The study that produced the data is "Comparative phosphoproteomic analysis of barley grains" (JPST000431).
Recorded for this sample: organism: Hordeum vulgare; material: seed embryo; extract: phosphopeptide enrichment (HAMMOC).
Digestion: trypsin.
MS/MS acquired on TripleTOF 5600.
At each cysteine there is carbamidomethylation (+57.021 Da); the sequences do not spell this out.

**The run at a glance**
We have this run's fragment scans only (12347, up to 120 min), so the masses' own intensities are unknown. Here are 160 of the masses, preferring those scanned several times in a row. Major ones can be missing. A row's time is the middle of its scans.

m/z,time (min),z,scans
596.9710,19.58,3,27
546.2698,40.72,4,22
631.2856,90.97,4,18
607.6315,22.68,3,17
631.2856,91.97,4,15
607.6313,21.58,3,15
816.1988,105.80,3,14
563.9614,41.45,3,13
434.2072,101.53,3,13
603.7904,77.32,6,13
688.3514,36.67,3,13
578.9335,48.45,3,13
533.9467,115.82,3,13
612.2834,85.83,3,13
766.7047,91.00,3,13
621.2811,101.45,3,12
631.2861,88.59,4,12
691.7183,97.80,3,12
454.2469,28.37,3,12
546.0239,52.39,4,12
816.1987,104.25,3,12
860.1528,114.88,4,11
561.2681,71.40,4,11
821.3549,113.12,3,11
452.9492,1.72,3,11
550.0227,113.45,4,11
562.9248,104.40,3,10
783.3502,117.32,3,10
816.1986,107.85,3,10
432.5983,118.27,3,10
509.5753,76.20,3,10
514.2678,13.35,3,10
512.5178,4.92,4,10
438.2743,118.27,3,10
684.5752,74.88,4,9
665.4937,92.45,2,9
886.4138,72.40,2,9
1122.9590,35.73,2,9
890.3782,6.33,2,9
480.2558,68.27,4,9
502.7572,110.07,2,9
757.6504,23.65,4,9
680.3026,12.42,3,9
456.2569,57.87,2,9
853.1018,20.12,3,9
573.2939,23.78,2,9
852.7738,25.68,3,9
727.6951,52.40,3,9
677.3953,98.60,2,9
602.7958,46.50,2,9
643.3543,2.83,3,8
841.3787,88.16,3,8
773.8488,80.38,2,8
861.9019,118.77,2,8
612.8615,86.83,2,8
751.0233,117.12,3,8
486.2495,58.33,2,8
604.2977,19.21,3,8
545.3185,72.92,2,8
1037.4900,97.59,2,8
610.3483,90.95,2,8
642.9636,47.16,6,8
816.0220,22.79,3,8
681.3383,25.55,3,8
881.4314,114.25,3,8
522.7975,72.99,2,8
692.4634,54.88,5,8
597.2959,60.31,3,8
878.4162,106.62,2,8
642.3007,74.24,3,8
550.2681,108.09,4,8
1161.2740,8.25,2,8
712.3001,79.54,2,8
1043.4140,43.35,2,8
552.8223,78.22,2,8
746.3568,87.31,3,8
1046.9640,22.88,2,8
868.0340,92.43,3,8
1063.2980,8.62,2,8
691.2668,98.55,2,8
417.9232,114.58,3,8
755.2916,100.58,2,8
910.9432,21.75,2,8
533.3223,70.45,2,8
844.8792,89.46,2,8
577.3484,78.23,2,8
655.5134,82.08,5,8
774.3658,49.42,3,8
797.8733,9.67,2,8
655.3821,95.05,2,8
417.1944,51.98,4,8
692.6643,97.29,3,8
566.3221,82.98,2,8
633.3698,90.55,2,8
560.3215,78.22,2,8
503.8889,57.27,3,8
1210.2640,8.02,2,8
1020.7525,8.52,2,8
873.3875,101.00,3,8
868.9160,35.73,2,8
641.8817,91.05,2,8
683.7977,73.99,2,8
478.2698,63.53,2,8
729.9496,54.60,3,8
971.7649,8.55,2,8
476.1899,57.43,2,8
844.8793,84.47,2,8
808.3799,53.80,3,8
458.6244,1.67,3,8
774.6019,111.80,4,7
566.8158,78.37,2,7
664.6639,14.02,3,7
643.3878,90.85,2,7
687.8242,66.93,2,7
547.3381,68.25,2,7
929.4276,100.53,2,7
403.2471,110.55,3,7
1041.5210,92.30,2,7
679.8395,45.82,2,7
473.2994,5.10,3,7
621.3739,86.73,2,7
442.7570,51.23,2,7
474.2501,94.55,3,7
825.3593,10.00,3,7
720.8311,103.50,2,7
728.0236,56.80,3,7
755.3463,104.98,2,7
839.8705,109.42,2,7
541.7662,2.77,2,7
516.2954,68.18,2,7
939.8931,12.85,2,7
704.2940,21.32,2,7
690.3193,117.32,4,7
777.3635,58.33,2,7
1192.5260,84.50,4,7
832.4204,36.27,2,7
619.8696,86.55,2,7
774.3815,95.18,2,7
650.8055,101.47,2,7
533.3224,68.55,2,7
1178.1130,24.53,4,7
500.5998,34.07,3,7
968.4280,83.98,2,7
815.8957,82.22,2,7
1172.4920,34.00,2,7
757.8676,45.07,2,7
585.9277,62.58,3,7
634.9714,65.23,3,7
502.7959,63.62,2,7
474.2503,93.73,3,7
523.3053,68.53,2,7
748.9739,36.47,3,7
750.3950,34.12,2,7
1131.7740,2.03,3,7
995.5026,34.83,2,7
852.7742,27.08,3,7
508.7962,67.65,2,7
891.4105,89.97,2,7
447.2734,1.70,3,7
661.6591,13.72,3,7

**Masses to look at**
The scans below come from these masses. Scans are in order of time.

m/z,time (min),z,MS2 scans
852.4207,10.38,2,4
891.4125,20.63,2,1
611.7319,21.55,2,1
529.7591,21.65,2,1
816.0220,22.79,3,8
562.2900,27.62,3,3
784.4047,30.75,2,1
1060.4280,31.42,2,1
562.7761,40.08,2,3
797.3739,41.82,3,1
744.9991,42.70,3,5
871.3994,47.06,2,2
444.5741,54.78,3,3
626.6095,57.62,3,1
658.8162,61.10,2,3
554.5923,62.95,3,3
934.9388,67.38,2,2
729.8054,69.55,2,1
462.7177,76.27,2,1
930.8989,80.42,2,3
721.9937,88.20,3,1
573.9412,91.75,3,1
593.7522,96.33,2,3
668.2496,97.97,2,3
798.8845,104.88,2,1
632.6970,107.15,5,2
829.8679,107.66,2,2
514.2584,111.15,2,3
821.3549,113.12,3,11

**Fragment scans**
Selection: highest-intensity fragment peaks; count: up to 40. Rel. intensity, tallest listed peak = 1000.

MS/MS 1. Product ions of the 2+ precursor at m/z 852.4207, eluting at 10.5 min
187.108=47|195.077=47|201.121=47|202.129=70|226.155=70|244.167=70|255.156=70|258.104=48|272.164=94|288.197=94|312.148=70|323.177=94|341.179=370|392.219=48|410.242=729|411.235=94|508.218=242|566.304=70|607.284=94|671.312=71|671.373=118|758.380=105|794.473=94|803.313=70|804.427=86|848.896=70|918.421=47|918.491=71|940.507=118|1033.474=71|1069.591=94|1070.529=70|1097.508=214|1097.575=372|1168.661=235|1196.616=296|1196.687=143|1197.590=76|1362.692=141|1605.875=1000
Suggested sequence: RDQTAVSPLEVPS[Phospho]PK, 90%
Peak labels:
* 226.16 = y2-H2O+
* 244.17 = y2+
* 410.24 = y4-H3PO4+
* 508.22 = y4+
* 607.28 = y5+
* 758.38 = b7+
* 1097.58 = b10+
* 1196.62 = b11+
* 1362.69 = b13-H3PO4+

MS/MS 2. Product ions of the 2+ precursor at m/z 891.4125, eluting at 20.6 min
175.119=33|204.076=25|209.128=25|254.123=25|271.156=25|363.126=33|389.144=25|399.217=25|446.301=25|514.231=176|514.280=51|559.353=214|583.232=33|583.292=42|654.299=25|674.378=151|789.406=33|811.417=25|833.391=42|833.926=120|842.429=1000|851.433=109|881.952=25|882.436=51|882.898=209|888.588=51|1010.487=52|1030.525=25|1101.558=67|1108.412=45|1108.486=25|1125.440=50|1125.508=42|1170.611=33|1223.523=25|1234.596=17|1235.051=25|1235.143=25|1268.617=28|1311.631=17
Suggested sequence: NRQDS[Phospho]AQLDDLSLAR, 99%
Peak labels:
* 175.12 = y1+
* 254.12 = b2-NH3+
* 271.16 = b2+
* 399.22 = b3+
* 514.23 = b4+
* 559.35 = y5+
* 654.30 = b6-H3PO4+
* 674.38 = y6+
* 789.41 = y7+
* 842.43 = prec-H3PO4++
* 882.90 = prec-NH3++
* 1125.51 = b10-H3PO4+
* 1170.61 = y11-H3PO4+

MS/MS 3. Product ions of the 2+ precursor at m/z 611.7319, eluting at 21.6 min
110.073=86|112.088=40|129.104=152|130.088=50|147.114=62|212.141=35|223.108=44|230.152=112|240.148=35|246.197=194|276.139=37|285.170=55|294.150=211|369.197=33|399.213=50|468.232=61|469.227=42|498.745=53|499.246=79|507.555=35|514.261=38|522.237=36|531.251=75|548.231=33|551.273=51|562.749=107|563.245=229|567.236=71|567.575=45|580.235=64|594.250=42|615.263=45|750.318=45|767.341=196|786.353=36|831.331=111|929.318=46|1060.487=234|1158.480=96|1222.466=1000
Suggested sequence: RQNS[Phospho]M[Oxidation]TDM[Oxidation]K, 95%; or RQNSM[Oxidation]T[Phospho]DM[Oxidation]K, 5%
Peak labels, taking the likeliest candidate:
* 112.09 = R-NH3 immonium
* 129.10 = y1-H2O+
* 130.09 = y1-NH3+
* 147.11 = y1+
* 230.15 = y2-CH4SO+
* 276.14 = y2-H2O+
* 285.17 = b2+
* 294.15 = y2+
* 399.21 = b3+
* 468.23 = b4-H3PO4+
* 562.75 = prec-H3PO4++
* 615.26 = b5-H3PO4+
* 831.33 = b7-H3PO4+
* 929.32 = b7+
* 1222.47 = prec+

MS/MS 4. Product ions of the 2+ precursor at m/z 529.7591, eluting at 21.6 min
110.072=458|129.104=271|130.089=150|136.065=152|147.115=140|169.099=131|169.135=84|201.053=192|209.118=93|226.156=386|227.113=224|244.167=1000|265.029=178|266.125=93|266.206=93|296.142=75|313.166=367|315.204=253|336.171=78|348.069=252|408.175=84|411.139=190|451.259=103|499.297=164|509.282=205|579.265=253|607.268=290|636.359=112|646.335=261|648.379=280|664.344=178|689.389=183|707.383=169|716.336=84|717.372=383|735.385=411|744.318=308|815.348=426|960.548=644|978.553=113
Suggested sequence: SRS[Phospho]PVHAPK, 98%
Peak labels:
* 110.07 = H immonium
* 147.12 = y1+
* 226.16 = y2-H2O+
* 227.11 = b2-NH3+
* 244.17 = y2+
* 313.17 = b3-H3PO4+
* 315.20 = y3+
* 408.18 = b7++
* 411.14 = b3+
* 509.28 = b5-H3PO4+
* 579.27 = a5+
* 607.27 = b5+
* 646.34 = b6-H3PO4+
* 648.38 = y6+
* 717.37 = b7-H3PO4+
* 744.32 = b6+
* 815.35 = b7+

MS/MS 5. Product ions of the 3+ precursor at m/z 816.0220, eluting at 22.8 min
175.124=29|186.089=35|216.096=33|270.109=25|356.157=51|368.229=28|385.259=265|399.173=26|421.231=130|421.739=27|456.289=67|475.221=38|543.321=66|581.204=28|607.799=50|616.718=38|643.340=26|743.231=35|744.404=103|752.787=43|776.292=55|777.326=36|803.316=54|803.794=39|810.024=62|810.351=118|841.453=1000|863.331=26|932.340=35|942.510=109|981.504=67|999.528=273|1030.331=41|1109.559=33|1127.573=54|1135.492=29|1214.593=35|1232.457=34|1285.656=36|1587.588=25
Suggested sequence: NAS[Phospho]TSSDMSSLASQGTPSNSAPLR, 40%; or NAST[Phospho]SSDMSSLASQGTPSNSAPLR, 20%; or NASTSS[Phospho]DMSSLASQGTPSNSAPLR, 20%; or NASTS[Phospho]SDMSSLASQGTPSNSAPLR, 15%
Peak labels, taking the likeliest candidate:
* 186.09 = b2+
* 356.16 = b4-H3PO4+
* 368.23 = y3-NH3+
* 385.26 = y3+
* 421.23 = y8++
* 456.29 = y4+
* 543.32 = y5+
* 607.80 = y12++
* 643.34 = y13++
* 743.23 = b7+
* 744.40 = y7+
* 776.29 = b8-H3PO4+
* 810.02 = prec-H2O+++
* 810.35 = prec-NH3+++
* 841.45 = y8+
* 863.33 = b9-H3PO4+
* 942.51 = y9+
* 981.50 = y10-H2O+
* 999.53 = y10+
* 1030.33 = b10-H2O+
* 1109.56 = y11-H2O+
* 1127.57 = y11+
* 1214.59 = y12+
* 1232.46 = b12+
* 1285.66 = y13+
* 1587.59 = b16-H2O+

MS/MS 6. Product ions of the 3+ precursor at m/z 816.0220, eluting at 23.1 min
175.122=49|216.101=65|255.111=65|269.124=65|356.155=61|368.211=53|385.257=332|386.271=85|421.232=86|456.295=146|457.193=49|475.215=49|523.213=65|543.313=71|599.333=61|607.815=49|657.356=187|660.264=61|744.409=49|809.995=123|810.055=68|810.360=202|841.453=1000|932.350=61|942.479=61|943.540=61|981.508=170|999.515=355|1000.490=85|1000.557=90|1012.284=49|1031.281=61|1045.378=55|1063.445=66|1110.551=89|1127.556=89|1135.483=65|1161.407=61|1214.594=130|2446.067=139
Suggested sequence: NASTSSDMS[Phospho]SLASQGTPSNSAPLR, 20%; or NAS[Phospho]TSSDMSSLASQGTPSNSAPLR, 20%; or NASTSS[Phospho]DMSSLASQGTPSNSAPLR, 15%; or NASTSSDMSS[Phospho]LASQGTPSNSAPLR, 15%; or anything else, 30%
Peak labels, taking the likeliest candidate:
* 175.12 = y1+
* 255.11 = b3-H2O+
* 356.16 = b4-H2O+
* 385.26 = y3+
* 421.23 = y8++
* 456.30 = y4+
* 607.82 = y12++
* 657.36 = y6+
* 744.41 = y7+
* 810.36 = prec-NH3+++
* 841.45 = y8+
* 981.51 = y10-H2O+
* 999.52 = y10+
* 1063.45 = b11-H3PO4+
* 1110.55 = y11-NH3+
* 1161.41 = b11+
* 1214.59 = y12+
* 2446.07 = prec+

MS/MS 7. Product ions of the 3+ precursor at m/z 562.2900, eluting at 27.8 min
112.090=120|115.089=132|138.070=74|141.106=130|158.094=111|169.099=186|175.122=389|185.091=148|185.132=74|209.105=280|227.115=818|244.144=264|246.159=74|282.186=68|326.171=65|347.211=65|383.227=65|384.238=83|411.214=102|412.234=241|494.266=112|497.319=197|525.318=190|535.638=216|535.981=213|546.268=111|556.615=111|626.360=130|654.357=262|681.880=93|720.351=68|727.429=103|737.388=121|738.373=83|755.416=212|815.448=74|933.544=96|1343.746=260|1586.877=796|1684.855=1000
Suggested sequence: SRPALETIRS[Phospho]FTAR, 85%; or SRPALETIRSFT[Phospho]AR, 5%; or SRPALET[Phospho]IRSFTAR, 5%
Peak labels, taking the likeliest candidate:
* 112.09 = R-NH3 immonium
* 158.09 = y1-NH3+
* 169.10 = int PA
* 175.12 = y1+
* 185.13 = int AL
* 227.12 = b2-NH3+
* 244.14 = b2+
* 246.16 = y2+
* 282.19 = int PAL
* 347.21 = y3+
* 384.24 = a4+
* 412.23 = b4+
* 494.27 = y4+
* 525.32 = b5+
* 556.62 = prec-NH3+++
* 654.36 = b6+
* 720.35 = b12++
* 737.39 = b7-H2O+
* 738.37 = b7-NH3+
* 755.42 = b7+
* 933.54 = y8-H3PO4+
* 1343.75 = y12-H3PO4+

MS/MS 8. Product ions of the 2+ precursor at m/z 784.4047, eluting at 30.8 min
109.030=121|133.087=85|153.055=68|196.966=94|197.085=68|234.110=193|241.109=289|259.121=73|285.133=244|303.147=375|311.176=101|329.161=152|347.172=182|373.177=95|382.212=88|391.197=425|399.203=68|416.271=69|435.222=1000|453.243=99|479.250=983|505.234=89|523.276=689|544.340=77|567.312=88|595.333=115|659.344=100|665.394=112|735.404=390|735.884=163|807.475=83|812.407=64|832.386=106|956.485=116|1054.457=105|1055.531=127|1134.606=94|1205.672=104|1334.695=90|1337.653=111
Suggested sequence: VIPGGVAAAAQQAAETN, 80%; or anything else, 20%
Peak labels:
* 234.11 = y2+
* 505.23 = y5+
* 665.39 = b8+
* 807.48 = b10+
* 832.39 = y8+
* 1134.61 = b13+
* 1205.67 = b14+
* 1334.70 = b15+
* 1337.65 = y15-H2O+

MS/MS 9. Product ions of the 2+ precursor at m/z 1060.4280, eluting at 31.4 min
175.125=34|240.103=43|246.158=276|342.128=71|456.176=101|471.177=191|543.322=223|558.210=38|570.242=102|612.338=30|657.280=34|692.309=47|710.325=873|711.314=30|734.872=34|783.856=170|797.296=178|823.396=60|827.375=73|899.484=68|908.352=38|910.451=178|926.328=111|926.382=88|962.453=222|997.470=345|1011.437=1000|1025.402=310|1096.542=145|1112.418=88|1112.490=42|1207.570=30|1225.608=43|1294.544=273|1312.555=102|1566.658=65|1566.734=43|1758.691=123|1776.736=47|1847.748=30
Suggested sequence: QQ[Deamidated]ES[Phospho]PDEEVSSLS[Phospho]PTVAR, 45%; or Q[Deamidated]QES[Phospho]PDEEVSSLS[Phospho]PTVAR, 40%; or anything else, 15%
Peak labels, taking the likeliest candidate:
* 240.10 = b2-H2O+
* 246.16 = y2+
* 342.13 = int PDE
* 456.18 = b4-H3PO4+
* 543.32 = y5+
* 570.24 = int PDEEV
* 612.34 = y6-H3PO4+
* 692.31 = y6-H2O+
* 710.33 = y6+
* 734.87 = y14-H3PO4++
* 783.86 = y14++
* 797.30 = b7-H3PO4+
* 823.40 = y7+
* 899.48 = y9-H3PO4+
* 910.45 = y8+
* 926.33 = b8-H3PO4+
* 997.47 = y9+
* 1011.44 = prec-H3PO4++
* 1025.40 = b9-H3PO4+
* 1096.54 = y10+
* 1112.42 = b10-H3PO4+
* 1207.57 = y11-H2O+
* 1312.56 = b12-H3PO4+
* 1566.73 = y14+
* 1776.74 = b16-H3PO4+
* 1847.75 = b17-H3PO4+

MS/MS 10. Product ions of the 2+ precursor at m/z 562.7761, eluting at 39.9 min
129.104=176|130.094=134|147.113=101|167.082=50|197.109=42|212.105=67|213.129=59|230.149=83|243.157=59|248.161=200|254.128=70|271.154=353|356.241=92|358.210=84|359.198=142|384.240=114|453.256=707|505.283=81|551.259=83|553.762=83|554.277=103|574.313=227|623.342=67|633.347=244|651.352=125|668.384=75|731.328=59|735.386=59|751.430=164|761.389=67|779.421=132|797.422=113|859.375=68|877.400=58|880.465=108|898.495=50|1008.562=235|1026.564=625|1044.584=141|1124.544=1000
Suggested sequence: GGRLS[Phospho]PTQTK, 99%
Peak labels:
* 129.10 = y1-H2O+
* 147.11 = y1+
* 230.15 = y2-H2O+
* 243.16 = a3+
* 248.16 = y2+
* 254.13 = b3-NH3+
* 271.15 = b3+
* 356.24 = a4+
* 358.21 = y3-H2O+
* 359.20 = y3-NH3+
* 384.24 = b4+
* 453.26 = b5-H3PO4+
* 553.76 = prec-H2O++
* 554.28 = prec-NH3++
* 574.31 = y5+
* 651.35 = b7-H3PO4+
* 731.33 = b7-H2O+
* 779.42 = b8-H3PO4+
* 859.38 = b8-H2O+
* 877.40 = b8+
* 880.47 = b9-H3PO4+

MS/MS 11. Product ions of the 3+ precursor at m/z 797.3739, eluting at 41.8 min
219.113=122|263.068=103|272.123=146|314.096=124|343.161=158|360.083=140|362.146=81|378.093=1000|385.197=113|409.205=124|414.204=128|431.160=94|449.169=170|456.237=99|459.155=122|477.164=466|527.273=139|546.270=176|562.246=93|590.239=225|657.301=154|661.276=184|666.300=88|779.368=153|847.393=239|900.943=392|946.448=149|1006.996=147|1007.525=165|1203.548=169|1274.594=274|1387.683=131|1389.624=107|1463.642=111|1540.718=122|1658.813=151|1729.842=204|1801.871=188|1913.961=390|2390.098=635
Suggested sequence: DDM[Oxidation]VLAAAEALAEQVTAEHFDK, 99%
Peak labels:
* 263.07 = int DM[Oxidation]
* 272.12 = int AAE
* 314.10 = b3-CH4SO+
* 343.16 = int AAAE
* 360.08 = b3-H2O+
* 378.09 = b3+
* 409.21 = y3+
* 449.17 = a4+
* 459.16 = b4-H2O+
* 477.16 = b4+
* 546.27 = y4+
* 590.24 = b5+
* 657.30 = y5-H2O+
* 661.28 = b6+
* 847.39 = y7+
* 900.94 = y17++
* 946.45 = y8+
* 1203.55 = y10+
* 1274.59 = y11+
* 1387.68 = y12+
* 1658.81 = y15+
* 1729.84 = y16+
* 1913.96 = y18+
* 2390.10 = prec+

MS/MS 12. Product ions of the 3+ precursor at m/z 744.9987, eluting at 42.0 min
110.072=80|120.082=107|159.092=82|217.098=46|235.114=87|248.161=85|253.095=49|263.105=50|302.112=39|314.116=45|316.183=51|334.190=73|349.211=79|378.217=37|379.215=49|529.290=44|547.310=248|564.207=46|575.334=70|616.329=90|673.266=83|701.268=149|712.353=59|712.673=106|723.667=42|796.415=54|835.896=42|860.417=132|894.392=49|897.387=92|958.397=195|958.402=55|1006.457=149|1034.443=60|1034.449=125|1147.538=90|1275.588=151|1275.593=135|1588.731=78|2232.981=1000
Suggested sequence: FDWDHPVHLQPM[Oxidation]S[Phospho]PTTTK, 98%
Peak labels:
* 110.07 = H immonium
* 120.08 = F immonium
* 159.09 = W immonium
* 248.16 = y2+
* 253.10 = int DH
* 263.11 = b2+
* 302.11 = int DW
* 334.19 = int HPV
* 349.21 = y3+
* 529.29 = y5-H2O+
* 547.31 = y5+
* 564.21 = b4+
* 575.33 = int PVHLQ
* 616.33 = y6-H3PO4+
* 701.27 = b5+
* 723.67 = prec-CH4SO+++
* 860.42 = y8-H3PO4+
* 897.39 = b7+
* 958.40 = y8+
* 1006.46 = a8+
* 1034.45 = b8+
* 1147.54 = b9+
* 1275.59 = b10+
* 1588.73 = b13-H3PO4+
* 2232.98 = prec+

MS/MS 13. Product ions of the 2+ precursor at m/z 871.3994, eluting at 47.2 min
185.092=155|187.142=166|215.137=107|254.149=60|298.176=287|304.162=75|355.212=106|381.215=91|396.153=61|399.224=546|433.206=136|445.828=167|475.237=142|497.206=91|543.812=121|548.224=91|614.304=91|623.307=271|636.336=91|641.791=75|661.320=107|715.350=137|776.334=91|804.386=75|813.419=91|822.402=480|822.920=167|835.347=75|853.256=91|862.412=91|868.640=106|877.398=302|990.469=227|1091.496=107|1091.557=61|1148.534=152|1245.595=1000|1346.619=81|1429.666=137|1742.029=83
Suggested sequence: TLT[Phospho]TPGTLTDLDEER, 95%
Peak labels:
* 187.14 = a2+
* 215.14 = b2+
* 298.18 = b3-H3PO4+
* 304.16 = y2+
* 396.15 = b3+
* 399.22 = b4-H3PO4+
* 433.21 = y3+
* 497.21 = b4+
* 548.22 = y4+
* 614.30 = y11-H2O++
* 623.31 = y11++
* 661.32 = y5+
* 715.35 = y13-H3PO4++
* 776.33 = y6+
* 822.40 = prec-H3PO4++
* 877.40 = y7+
* 990.47 = y8+
* 1148.53 = y10+
* 1245.60 = y11+
* 1346.62 = y12+
* 1429.67 = y13-H3PO4+

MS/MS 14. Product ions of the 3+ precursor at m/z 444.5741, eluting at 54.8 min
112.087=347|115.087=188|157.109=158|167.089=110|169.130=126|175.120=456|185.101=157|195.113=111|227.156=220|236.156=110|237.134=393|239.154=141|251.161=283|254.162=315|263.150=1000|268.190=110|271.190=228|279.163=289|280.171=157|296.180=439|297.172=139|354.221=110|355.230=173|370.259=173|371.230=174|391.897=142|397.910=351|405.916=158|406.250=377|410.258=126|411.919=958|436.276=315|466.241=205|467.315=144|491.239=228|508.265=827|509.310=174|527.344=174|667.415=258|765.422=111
Suggested sequence: RRPDLS[Phospho]PVRR, 99%
Peak labels:
* 112.09 = R-NH3 immonium
* 157.11 = b2++
* 175.12 = y1+
* 254.16 = int RP
* 263.15 = b4++
* 355.23 = y6-H3PO4++
* 411.92 = prec-H3PO4+++
* 508.27 = b4-NH3+
* 527.34 = y4+

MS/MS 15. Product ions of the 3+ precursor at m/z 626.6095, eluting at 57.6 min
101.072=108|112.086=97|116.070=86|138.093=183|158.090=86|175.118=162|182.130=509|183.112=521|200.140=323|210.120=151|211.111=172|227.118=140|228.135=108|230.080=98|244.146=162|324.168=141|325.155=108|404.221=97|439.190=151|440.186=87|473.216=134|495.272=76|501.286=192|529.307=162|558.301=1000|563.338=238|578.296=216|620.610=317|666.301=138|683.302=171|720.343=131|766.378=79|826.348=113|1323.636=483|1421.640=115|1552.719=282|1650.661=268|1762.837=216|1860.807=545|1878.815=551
Suggested sequence: QVNDSRPPSS[Phospho]GDGPTQR, 60%; or QVNDSRPPS[Phospho]SGDGPTQR, 30%
Peak labels, taking the likeliest candidate:
* 101.07 = a1+
* 112.09 = R-NH3 immonium
* 158.09 = y1-NH3+
* 175.12 = y1+
* 200.14 = a2+
* 210.12 = b2-H2O+
* 211.11 = b2-NH3+
* 228.14 = b2+
* 230.08 = int ND
* 324.17 = b3-H2O+
* 325.16 = b3-NH3+
* 404.22 = y3+
* 439.19 = b4-H2O+
* 501.29 = y4+
* 558.30 = y5+
* 620.61 = prec-H2O+++
* 683.30 = b6-NH3+
* 1323.64 = y13-H3PO4+
* 1421.64 = y13+
* 1552.72 = y15-H3PO4+
* 1650.66 = y15+

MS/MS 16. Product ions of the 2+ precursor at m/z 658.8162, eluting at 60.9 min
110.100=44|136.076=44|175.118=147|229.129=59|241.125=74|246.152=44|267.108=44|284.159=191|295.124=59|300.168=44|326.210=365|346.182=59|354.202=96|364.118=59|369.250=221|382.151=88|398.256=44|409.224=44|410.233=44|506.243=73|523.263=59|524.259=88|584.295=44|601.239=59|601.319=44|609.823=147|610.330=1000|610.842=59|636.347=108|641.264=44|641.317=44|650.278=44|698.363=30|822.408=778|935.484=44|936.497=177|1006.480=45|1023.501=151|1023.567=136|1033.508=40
Suggested sequence: T[Phospho]LSLGELNYAR, 55%; or TLS[Phospho]LGELNYAR, 45%
Peak labels, taking the likeliest candidate:
* 136.08 = Y immonium
* 175.12 = y1+
* 229.13 = y2-NH3+
* 246.15 = y2+
* 267.11 = a2+
* 284.16 = b3-H3PO4+
* 409.22 = y3+
* 506.24 = y4-NH3+
* 523.26 = y4+
* 609.82 = prec-H3PO4++
* 636.35 = y5+
* 822.41 = y7+
* 935.48 = y8+

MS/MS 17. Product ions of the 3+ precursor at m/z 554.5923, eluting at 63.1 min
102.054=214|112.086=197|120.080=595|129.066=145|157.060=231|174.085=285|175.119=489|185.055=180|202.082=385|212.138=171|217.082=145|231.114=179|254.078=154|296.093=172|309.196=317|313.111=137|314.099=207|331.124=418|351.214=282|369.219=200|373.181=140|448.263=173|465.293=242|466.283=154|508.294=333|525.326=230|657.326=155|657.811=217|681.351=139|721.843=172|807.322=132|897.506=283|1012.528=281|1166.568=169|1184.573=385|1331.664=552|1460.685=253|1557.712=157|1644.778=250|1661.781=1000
Suggested sequence: NSEFGDDSERPPRR, 99%
Peak labels:
* 102.05 = E immonium
* 112.09 = R-NH3 immonium
* 120.08 = F immonium
* 174.09 = a2+
* 175.12 = y1+
* 185.06 = b2-NH3+
* 202.08 = b2+
* 217.08 = int SE
* 313.11 = b3-H2O+
* 314.10 = b3-NH3+
* 331.12 = b3+
* 351.21 = int RPP
* 373.18 = int SER
* 508.29 = y4-NH3+
* 525.33 = y4+
* 657.33 = y11-H2O++
* 657.81 = y11-NH3++
* 721.84 = y12-H2O++
* 897.51 = y7+
* 1012.53 = y8+
* 1166.57 = y10-H2O+
* 1184.57 = y10+
* 1460.69 = y12+

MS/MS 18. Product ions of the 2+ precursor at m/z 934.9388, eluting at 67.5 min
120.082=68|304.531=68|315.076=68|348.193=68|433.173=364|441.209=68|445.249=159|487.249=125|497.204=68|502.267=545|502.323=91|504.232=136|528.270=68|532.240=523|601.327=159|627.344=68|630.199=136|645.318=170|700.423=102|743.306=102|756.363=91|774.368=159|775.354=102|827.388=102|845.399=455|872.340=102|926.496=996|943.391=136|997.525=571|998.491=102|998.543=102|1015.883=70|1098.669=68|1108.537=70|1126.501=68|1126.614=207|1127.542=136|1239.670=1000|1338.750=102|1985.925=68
Suggested sequence: S[Phospho]ESFVLEAPEVVGPSNK, 90%; or SES[Phospho]FVLEAPEVVGPSNK, 10%
Peak labels, taking the likeliest candidate:
* 120.08 = F immonium
* 348.19 = y3+
* 433.17 = b4-H3PO4+
* 445.25 = y4+
* 502.27 = y5+
* 532.24 = b5-H3PO4+
* 601.33 = y6+
* 645.32 = b6-H3PO4+
* 743.31 = b6+
* 774.37 = b7-H3PO4+
* 845.40 = b8-H3PO4+
* 872.34 = b7+
* 926.50 = y9+
* 943.39 = b8+
* 997.53 = y10+
* 1239.67 = y12+
* 1338.75 = y13+

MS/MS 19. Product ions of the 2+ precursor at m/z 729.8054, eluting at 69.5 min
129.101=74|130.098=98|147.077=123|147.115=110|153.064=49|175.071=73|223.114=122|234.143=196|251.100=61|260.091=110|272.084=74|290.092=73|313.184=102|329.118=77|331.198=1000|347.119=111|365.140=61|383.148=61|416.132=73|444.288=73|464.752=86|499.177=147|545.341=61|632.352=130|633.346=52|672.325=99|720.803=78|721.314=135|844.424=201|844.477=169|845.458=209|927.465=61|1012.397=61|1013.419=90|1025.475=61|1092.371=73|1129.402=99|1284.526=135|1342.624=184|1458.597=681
Suggested sequence: SSDGST[Phospho]PDSTLPSK, 90%; or SSDGS[Phospho]TPDSTLPSK, 10%
Peak labels, taking the likeliest candidate:
* 129.10 = y1-H2O+
* 147.08 = a2+
* 147.12 = y1+
* 175.07 = b2+
* 234.14 = y2+
* 272.08 = b3-H2O+
* 313.18 = y3-H2O+
* 331.20 = y3+
* 347.12 = b4+
* 444.29 = y4+
* 632.35 = y6+
* 720.80 = prec-H2O++
* 927.47 = y9-H3PO4+
* 1025.48 = y9+
* 1284.53 = y12+
* 1458.60 = prec+

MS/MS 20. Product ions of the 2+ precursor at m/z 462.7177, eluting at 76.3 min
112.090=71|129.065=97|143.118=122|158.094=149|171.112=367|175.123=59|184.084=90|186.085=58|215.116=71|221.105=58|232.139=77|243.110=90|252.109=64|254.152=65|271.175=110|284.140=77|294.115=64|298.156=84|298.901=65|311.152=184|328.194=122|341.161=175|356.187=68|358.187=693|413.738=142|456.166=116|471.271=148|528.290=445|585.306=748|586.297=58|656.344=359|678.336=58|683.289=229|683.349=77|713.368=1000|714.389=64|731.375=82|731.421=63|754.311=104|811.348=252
Suggested sequence: IGAGGLGS[Phospho]GR, 99%
Peak labels:
* 129.07 = int GA
* 143.12 = a2+
* 158.09 = y1-NH3+
* 171.11 = b2+
* 186.09 = int GAG
* 215.12 = y2-NH3+
* 232.14 = y2+
* 243.11 = int GAGG
* 356.19 = b5+
* 358.19 = y4-H3PO4+
* 413.74 = prec-H3PO4++
* 456.17 = y4+
* 471.27 = y5-H3PO4+
* 528.29 = y6-H3PO4+
* 585.31 = y7-H3PO4+
* 656.34 = y8-H3PO4+
* 683.29 = y7+
* 713.37 = y9-H3PO4+
* 754.31 = y8+
* 811.35 = y9+

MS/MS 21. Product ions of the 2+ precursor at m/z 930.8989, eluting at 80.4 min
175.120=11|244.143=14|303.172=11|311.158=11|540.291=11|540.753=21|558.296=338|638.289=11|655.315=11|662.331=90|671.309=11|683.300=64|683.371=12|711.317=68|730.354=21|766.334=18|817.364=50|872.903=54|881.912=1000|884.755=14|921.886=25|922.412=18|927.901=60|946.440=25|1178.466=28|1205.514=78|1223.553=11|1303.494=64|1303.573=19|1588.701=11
Suggested sequence: [Gln->pyro-Glu]-QVNDSRPPS[Phospho]SGDGPTQR, 80%; or [Gln->pyro-Glu]-QVNDSRPPSS[Phospho]GDGPTQR, 10%
Peak labels, taking the likeliest candidate:
* 175.12 = y1+
* 303.17 = y2+
* 540.29 = y5-H2O+
* 540.75 = y11-H3PO4++
* 558.30 = y5+
* 655.32 = y6-H2O+
* 662.33 = y13-H3PO4++
* 683.30 = b6+
* 711.32 = y13++
* 730.35 = y7+
* 817.36 = y8+
* 881.91 = prec-H3PO4++
* 921.89 = prec-H2O++
* 946.44 = b9-H3PO4+
* 1178.47 = y11+
* 1205.51 = b12-H3PO4+
* 1303.49 = b12+
* 1588.70 = b16-H3PO4+

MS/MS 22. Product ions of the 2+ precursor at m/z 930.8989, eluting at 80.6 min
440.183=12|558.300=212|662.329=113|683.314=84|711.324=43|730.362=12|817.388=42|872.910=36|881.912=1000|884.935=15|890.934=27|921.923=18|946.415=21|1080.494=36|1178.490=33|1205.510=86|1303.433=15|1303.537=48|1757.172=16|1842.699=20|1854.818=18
Suggested sequence: [Gln->pyro-Glu]-QVNDSRPPS[Phospho]SGDGPTQR, 85%; or anything else, 15%
Peak labels:
* 440.18 = b4+
* 558.30 = y5+
* 662.33 = y13-H3PO4++
* 683.31 = b6+
* 711.32 = y13++
* 730.36 = y7+
* 817.39 = y8+
* 881.91 = prec-H3PO4++
* 1080.49 = y11-H3PO4+
* 1178.49 = y11+
* 1205.51 = b12-H3PO4+

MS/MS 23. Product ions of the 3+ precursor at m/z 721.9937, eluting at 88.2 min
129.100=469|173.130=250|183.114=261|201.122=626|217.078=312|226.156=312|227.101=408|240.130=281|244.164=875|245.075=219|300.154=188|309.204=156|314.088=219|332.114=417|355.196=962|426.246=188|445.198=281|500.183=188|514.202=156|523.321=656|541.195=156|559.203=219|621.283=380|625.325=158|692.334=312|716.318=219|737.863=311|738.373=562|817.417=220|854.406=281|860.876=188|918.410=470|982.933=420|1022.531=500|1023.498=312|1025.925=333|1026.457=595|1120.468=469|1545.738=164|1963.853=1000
Suggested sequence: ISEDSSAPEKPSEDAPVT[Phospho]PK, 90%
Peak labels:
* 173.13 = a2+
* 183.11 = b2-H2O+
* 201.12 = b2+
* 226.16 = y2-H2O+
* 227.10 = int PE
* 244.16 = y2+
* 245.08 = int ED
* 355.20 = y7-H3PO4++
* 445.20 = b4+
* 523.32 = y5-H3PO4+
* 692.33 = y6+
* 716.32 = prec-NH3+++
* 918.41 = y8-H2O+
* 1022.53 = y10-H3PO4+
* 1026.46 = b10-H2O+
* 1545.74 = y14+
* 1963.85 = y18+

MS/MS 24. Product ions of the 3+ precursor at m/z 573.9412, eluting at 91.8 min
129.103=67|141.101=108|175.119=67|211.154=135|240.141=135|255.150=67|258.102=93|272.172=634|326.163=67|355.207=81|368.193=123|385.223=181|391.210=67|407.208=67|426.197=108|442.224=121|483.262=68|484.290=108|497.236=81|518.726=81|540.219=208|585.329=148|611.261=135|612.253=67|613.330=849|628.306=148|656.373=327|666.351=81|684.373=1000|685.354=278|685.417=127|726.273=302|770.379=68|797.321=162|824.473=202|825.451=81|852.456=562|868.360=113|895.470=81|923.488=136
Suggested sequence: RVEVEAPAAADAST[Phospho]PR, 95%; or RVEVEAPAAADAS[Phospho]TPR, 5%
Peak labels, taking the likeliest candidate:
* 175.12 = y1+
* 255.15 = y2-NH3+
* 272.17 = y2+
* 355.21 = y3-H3PO4+
* 368.19 = b3-NH3+
* 385.22 = b3+
* 391.21 = b7++
* 426.20 = int PAAAD
* 484.29 = b4+
* 497.24 = int PAAADA
* 518.73 = y10++
* 540.22 = y4+
* 611.26 = y5+
* 613.33 = b5+
* 628.31 = y6-H3PO4+
* 656.37 = a6+
* 666.35 = b6-H2O+
* 684.37 = b6+
* 726.27 = y6+
* 770.38 = y8-H3PO4+
* 797.32 = y7+
* 852.46 = b8+
* 868.36 = y8+
* 923.49 = b9+

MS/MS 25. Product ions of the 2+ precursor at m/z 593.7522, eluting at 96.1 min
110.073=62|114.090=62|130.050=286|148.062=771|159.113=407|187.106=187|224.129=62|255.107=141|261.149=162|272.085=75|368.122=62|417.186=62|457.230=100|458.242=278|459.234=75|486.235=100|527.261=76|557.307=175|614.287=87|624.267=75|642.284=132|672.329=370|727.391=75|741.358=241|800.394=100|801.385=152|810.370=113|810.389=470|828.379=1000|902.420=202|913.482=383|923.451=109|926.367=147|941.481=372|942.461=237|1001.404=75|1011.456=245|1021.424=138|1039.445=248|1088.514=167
Suggested sequence: SVDRVDS[Phospho]SLE, 75%; or SVDRVDSS[Phospho]LE, 20%
Peak labels, taking the likeliest candidate:
* 130.05 = y1-H2O+
* 148.06 = y1+
* 159.11 = a2+
* 187.11 = b2+
* 261.15 = y2+
* 368.12 = int S[Phospho]SL
* 458.24 = b4+
* 486.24 = int DRVD
* 557.31 = b5+
* 672.33 = b6+
* 741.36 = b7-H3PO4+
* 828.38 = b8-H3PO4+
* 902.42 = y8-H3PO4+
* 926.37 = b8+
* 941.48 = b9-H3PO4+
* 1011.46 = a9+
* 1021.42 = b9-H2O+
* 1039.45 = b9+

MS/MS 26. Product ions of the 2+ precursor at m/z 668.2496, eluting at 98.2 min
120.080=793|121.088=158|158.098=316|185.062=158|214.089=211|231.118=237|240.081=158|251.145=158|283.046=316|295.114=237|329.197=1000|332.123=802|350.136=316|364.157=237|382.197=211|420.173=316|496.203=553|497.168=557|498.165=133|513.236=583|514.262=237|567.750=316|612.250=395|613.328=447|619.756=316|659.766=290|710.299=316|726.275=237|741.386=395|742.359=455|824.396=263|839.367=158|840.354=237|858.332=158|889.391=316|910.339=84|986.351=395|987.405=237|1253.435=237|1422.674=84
Suggested sequence: DSFM[Oxidation]EVDS[Phospho]PGR, 99%
Peak labels:
* 120.08 = F immonium
* 329.20 = y3+
* 332.12 = b3-H2O+
* 350.14 = b3+
* 420.17 = y7++
* 496.20 = y4+
* 497.17 = b4+
* 513.24 = y5-H3PO4+
* 710.30 = y6+
* 986.35 = y8+

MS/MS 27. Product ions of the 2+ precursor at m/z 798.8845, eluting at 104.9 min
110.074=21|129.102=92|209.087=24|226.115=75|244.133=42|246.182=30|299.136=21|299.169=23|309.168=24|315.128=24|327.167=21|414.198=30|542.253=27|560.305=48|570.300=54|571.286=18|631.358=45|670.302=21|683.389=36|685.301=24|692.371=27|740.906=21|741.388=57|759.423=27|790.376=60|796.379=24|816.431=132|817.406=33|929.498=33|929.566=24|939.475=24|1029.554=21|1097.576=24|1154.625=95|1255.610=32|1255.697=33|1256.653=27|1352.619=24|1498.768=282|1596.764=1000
Suggested sequence: DKTGS[Phospho]VLGQAGEQVK, 85%; or DKT[Phospho]GSVLGQAGEQVK, 10%
Peak labels, taking the likeliest candidate:
* 129.10 = y1-H2O+
* 226.12 = b2-H2O+
* 244.13 = b2+
* 246.18 = y2+
* 327.17 = b3-H2O+
* 414.20 = int GEQV
* 560.31 = y5+
* 692.37 = y14-H3PO4++
* 741.39 = y7-H2O+
* 790.38 = prec-NH3++
* 816.43 = y8+
* 929.50 = y9+
* 939.48 = b10-H3PO4+
* 1097.58 = y11-H3PO4+
* 1154.63 = y12-H3PO4+
* 1596.76 = prec+

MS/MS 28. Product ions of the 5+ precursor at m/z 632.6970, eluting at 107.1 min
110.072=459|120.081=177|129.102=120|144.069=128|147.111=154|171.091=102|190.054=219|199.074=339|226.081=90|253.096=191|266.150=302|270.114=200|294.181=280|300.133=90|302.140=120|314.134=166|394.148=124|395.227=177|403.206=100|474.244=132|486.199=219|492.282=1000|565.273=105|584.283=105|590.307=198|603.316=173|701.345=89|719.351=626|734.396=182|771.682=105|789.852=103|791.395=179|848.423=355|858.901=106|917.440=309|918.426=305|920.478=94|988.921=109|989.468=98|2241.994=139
Suggested sequence: [Acetyl]-M[Oxidation]FGFGHHGHHGQNPPAHAPPAAGGNQPTFK, 90%
Peak labels:
* 110.07 = H immonium
* 120.08 = F immonium
* 129.10 = y1-H2O+
* 147.11 = y1+
* 190.05 = b1+
* 266.15 = int PPA
* 294.18 = y2+
* 394.15 = b3+
* 395.23 = y3+
* 403.21 = int PPAH
* 474.24 = int PPAHA
* 492.28 = y4+
* 584.28 = y12-NH3++
* 603.32 = y5-NH3+
* 734.40 = y6+
* 791.40 = y7+
* 848.42 = y8+

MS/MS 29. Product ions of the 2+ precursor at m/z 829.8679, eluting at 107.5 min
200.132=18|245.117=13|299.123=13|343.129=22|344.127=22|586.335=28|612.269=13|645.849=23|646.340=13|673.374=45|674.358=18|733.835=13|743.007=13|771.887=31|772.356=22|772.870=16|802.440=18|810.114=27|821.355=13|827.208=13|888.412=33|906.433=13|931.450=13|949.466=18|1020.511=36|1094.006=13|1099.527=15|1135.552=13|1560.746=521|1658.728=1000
Suggested sequence: S[Phospho]NSRNAFESPNLSR, 60%; or SNS[Phospho]RNAFESPNLSR, 30%
Peak labels, taking the likeliest candidate:
* 586.34 = y5+
* 673.37 = y6+
* 821.36 = prec-NH3++
* 888.41 = b8-H3PO4+
* 931.45 = y8-H2O+
* 949.47 = y8+
* 1020.51 = y9+
* 1658.73 = prec+

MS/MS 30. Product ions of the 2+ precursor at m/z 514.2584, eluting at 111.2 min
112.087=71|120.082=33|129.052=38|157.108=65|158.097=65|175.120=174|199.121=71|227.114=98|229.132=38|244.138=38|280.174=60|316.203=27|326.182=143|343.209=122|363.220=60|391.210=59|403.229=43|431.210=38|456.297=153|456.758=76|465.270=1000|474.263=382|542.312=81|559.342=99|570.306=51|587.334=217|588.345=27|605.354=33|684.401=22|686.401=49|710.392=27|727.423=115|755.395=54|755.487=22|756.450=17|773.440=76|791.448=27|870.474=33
Suggested sequence: RSFT[Phospho]LPAR, 98%
Peak labels:
* 112.09 = R-NH3 immonium
* 120.08 = F immonium
* 157.11 = y1-H2O+
* 175.12 = y1+
* 227.11 = b2-NH3+
* 229.13 = y2-NH3+
* 244.14 = b2+
* 326.18 = y3-NH3+
* 343.21 = y3+
* 363.22 = a3+
* 391.21 = b3+
* 456.30 = y4+
* 465.27 = prec-H3PO4++
* 587.33 = b5-H3PO4+
* 686.40 = y6-H3PO4+
* 773.44 = y7-H3PO4+

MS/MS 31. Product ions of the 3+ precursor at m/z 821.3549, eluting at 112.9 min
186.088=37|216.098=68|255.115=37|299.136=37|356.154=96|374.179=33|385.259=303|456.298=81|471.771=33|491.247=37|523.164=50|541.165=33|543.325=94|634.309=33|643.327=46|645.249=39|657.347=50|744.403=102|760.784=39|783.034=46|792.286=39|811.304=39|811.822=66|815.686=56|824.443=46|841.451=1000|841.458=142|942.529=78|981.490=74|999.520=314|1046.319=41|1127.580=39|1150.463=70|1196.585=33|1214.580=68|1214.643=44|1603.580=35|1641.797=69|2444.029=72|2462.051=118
Suggested sequence: NAS[Phospho]TSSDM[Oxidation]SSLASQGTPSNSAPLR, 70%; or NAST[Phospho]SSDM[Oxidation]SSLASQGTPSNSAPLR, 15%; or NASTS[Phospho]SDM[Oxidation]SSLASQGTPSNSAPLR, 10%
Peak labels, taking the likeliest candidate:
* 186.09 = b2+
* 216.10 = int SQ
* 299.14 = int PSN
* 356.15 = b4-H3PO4+
* 385.26 = y3+
* 541.17 = b5+
* 543.33 = y5+
* 643.33 = y13++
* 645.25 = b7-H3PO4+
* 744.40 = y7+
* 792.29 = b8-H3PO4+
* 815.69 = prec-NH3+++
* 841.45 = y8+
* 999.52 = y10+
* 1046.32 = b10-H2O+
* 1127.58 = y11+
* 1150.46 = b12-H3PO4+
* 1603.58 = b16-H2O+
* 2462.05 = prec+

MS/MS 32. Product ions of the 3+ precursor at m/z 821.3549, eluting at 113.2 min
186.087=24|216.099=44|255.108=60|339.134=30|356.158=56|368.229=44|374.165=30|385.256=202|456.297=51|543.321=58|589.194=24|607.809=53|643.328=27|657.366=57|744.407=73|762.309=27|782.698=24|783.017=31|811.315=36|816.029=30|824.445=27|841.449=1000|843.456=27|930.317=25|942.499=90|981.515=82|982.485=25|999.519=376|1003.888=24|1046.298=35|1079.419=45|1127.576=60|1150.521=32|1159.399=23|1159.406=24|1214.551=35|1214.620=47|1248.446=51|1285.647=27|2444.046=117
Suggested sequence: NASTSS[Phospho]DM[Oxidation]SSLASQGTPSNSAPLR, 35%; or NASTSSDM[Oxidation]S[Phospho]SLASQGTPSNSAPLR, 25%; or NASTS[Phospho]SDM[Oxidation]SSLASQGTPSNSAPLR, 20%; or NASTSSDM[Oxidation]SS[Phospho]LASQGTPSNSAPLR, 5%
Peak labels, taking the likeliest candidate:
* 186.09 = b2+
* 216.10 = int SQ
* 255.11 = b3-H2O+
* 356.16 = b4-H2O+
* 368.23 = y3-NH3+
* 374.17 = b4+
* 385.26 = y3+
* 456.30 = y4+
* 543.32 = y5+
* 607.81 = y12++
* 643.33 = y13++
* 657.37 = y6+
* 744.41 = y7+
* 841.45 = y8+
* 942.50 = y9+
* 981.52 = y10-H2O+
* 982.49 = y10-NH3+
* 999.52 = y10+
* 1046.30 = b10-H2O+
* 1079.42 = b11-H3PO4+
* 1127.58 = y11+
* 1159.40 = b11-H2O+
* 1214.62 = y12+
* 1248.45 = b12+
* 1285.65 = y13+

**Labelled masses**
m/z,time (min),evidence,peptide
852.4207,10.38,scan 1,RDQTAVSPLEVPS[Phospho]PK
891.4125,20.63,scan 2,NRQDS[Phospho]AQLDDLSLAR
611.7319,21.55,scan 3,RQNS[Phospho]M[Oxidation]TDM[Oxidation]K (site uncertain)
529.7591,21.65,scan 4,SRS[Phospho]PVHAPK
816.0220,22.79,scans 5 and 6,NAS[Phospho]TSSDMSSLASQGTPSNSAPLR (site uncertain)
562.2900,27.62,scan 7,SRPALETIRS[Phospho]FTAR (site uncertain)
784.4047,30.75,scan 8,VIPGGVAAAAQQAAETN (uncertain)
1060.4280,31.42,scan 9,QQ[Deamidated]ES[Phospho]PDEEVSSLS[Phospho]PTVAR (uncertain)
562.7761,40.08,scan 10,GGRLS[Phospho]PTQTK
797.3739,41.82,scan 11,DDM[Oxidation]VLAAAEALAEQVTAEHFDK
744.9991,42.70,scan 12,FDWDHPVHLQPM[Oxidation]S[Phospho]PTTTK
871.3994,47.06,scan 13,TLT[Phospho]TPGTLTDLDEER
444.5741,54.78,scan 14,RRPDLS[Phospho]PVRR
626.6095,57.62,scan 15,QVNDSRPPSS[Phospho]GDGPTQR (site uncertain)
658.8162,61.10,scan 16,T[Phospho]LSLGELNYAR (site uncertain)
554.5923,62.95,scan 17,NSEFGDDSERPPRR
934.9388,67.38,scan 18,S[Phospho]ESFVLEAPEVVGPSNK (site uncertain)
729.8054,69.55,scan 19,SSDGST[Phospho]PDSTLPSK (site uncertain)
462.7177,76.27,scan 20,IGAGGLGS[Phospho]GR
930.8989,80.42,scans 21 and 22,[Gln->pyro-Glu]-QVNDSRPPS[Phospho]SGDGPTQR
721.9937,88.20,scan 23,ISEDSSAPEKPSEDAPVT[Phospho]PK
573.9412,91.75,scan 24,RVEVEAPAAADAST[Phospho]PR (site uncertain)
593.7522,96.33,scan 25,SVDRVDS[Phospho]SLE (site uncertain)
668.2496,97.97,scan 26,DSFM[Oxidation]EVDS[Phospho]PGR
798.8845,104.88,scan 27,DKTGS[Phospho]VLGQAGEQVK (site uncertain)
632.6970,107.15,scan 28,[Acetyl]-M[Oxidation]FGFGHHGHHGQNPPAHAPPAAGGNQPTFK
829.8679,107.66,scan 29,S[Phospho]NSRNAFESPNLSR (site uncertain)
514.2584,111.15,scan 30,RSFT[Phospho]LPAR
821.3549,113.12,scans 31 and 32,NAS[Phospho]TSSDM[Oxidation]SSLASQGTPSNSAPLR (site uncertain)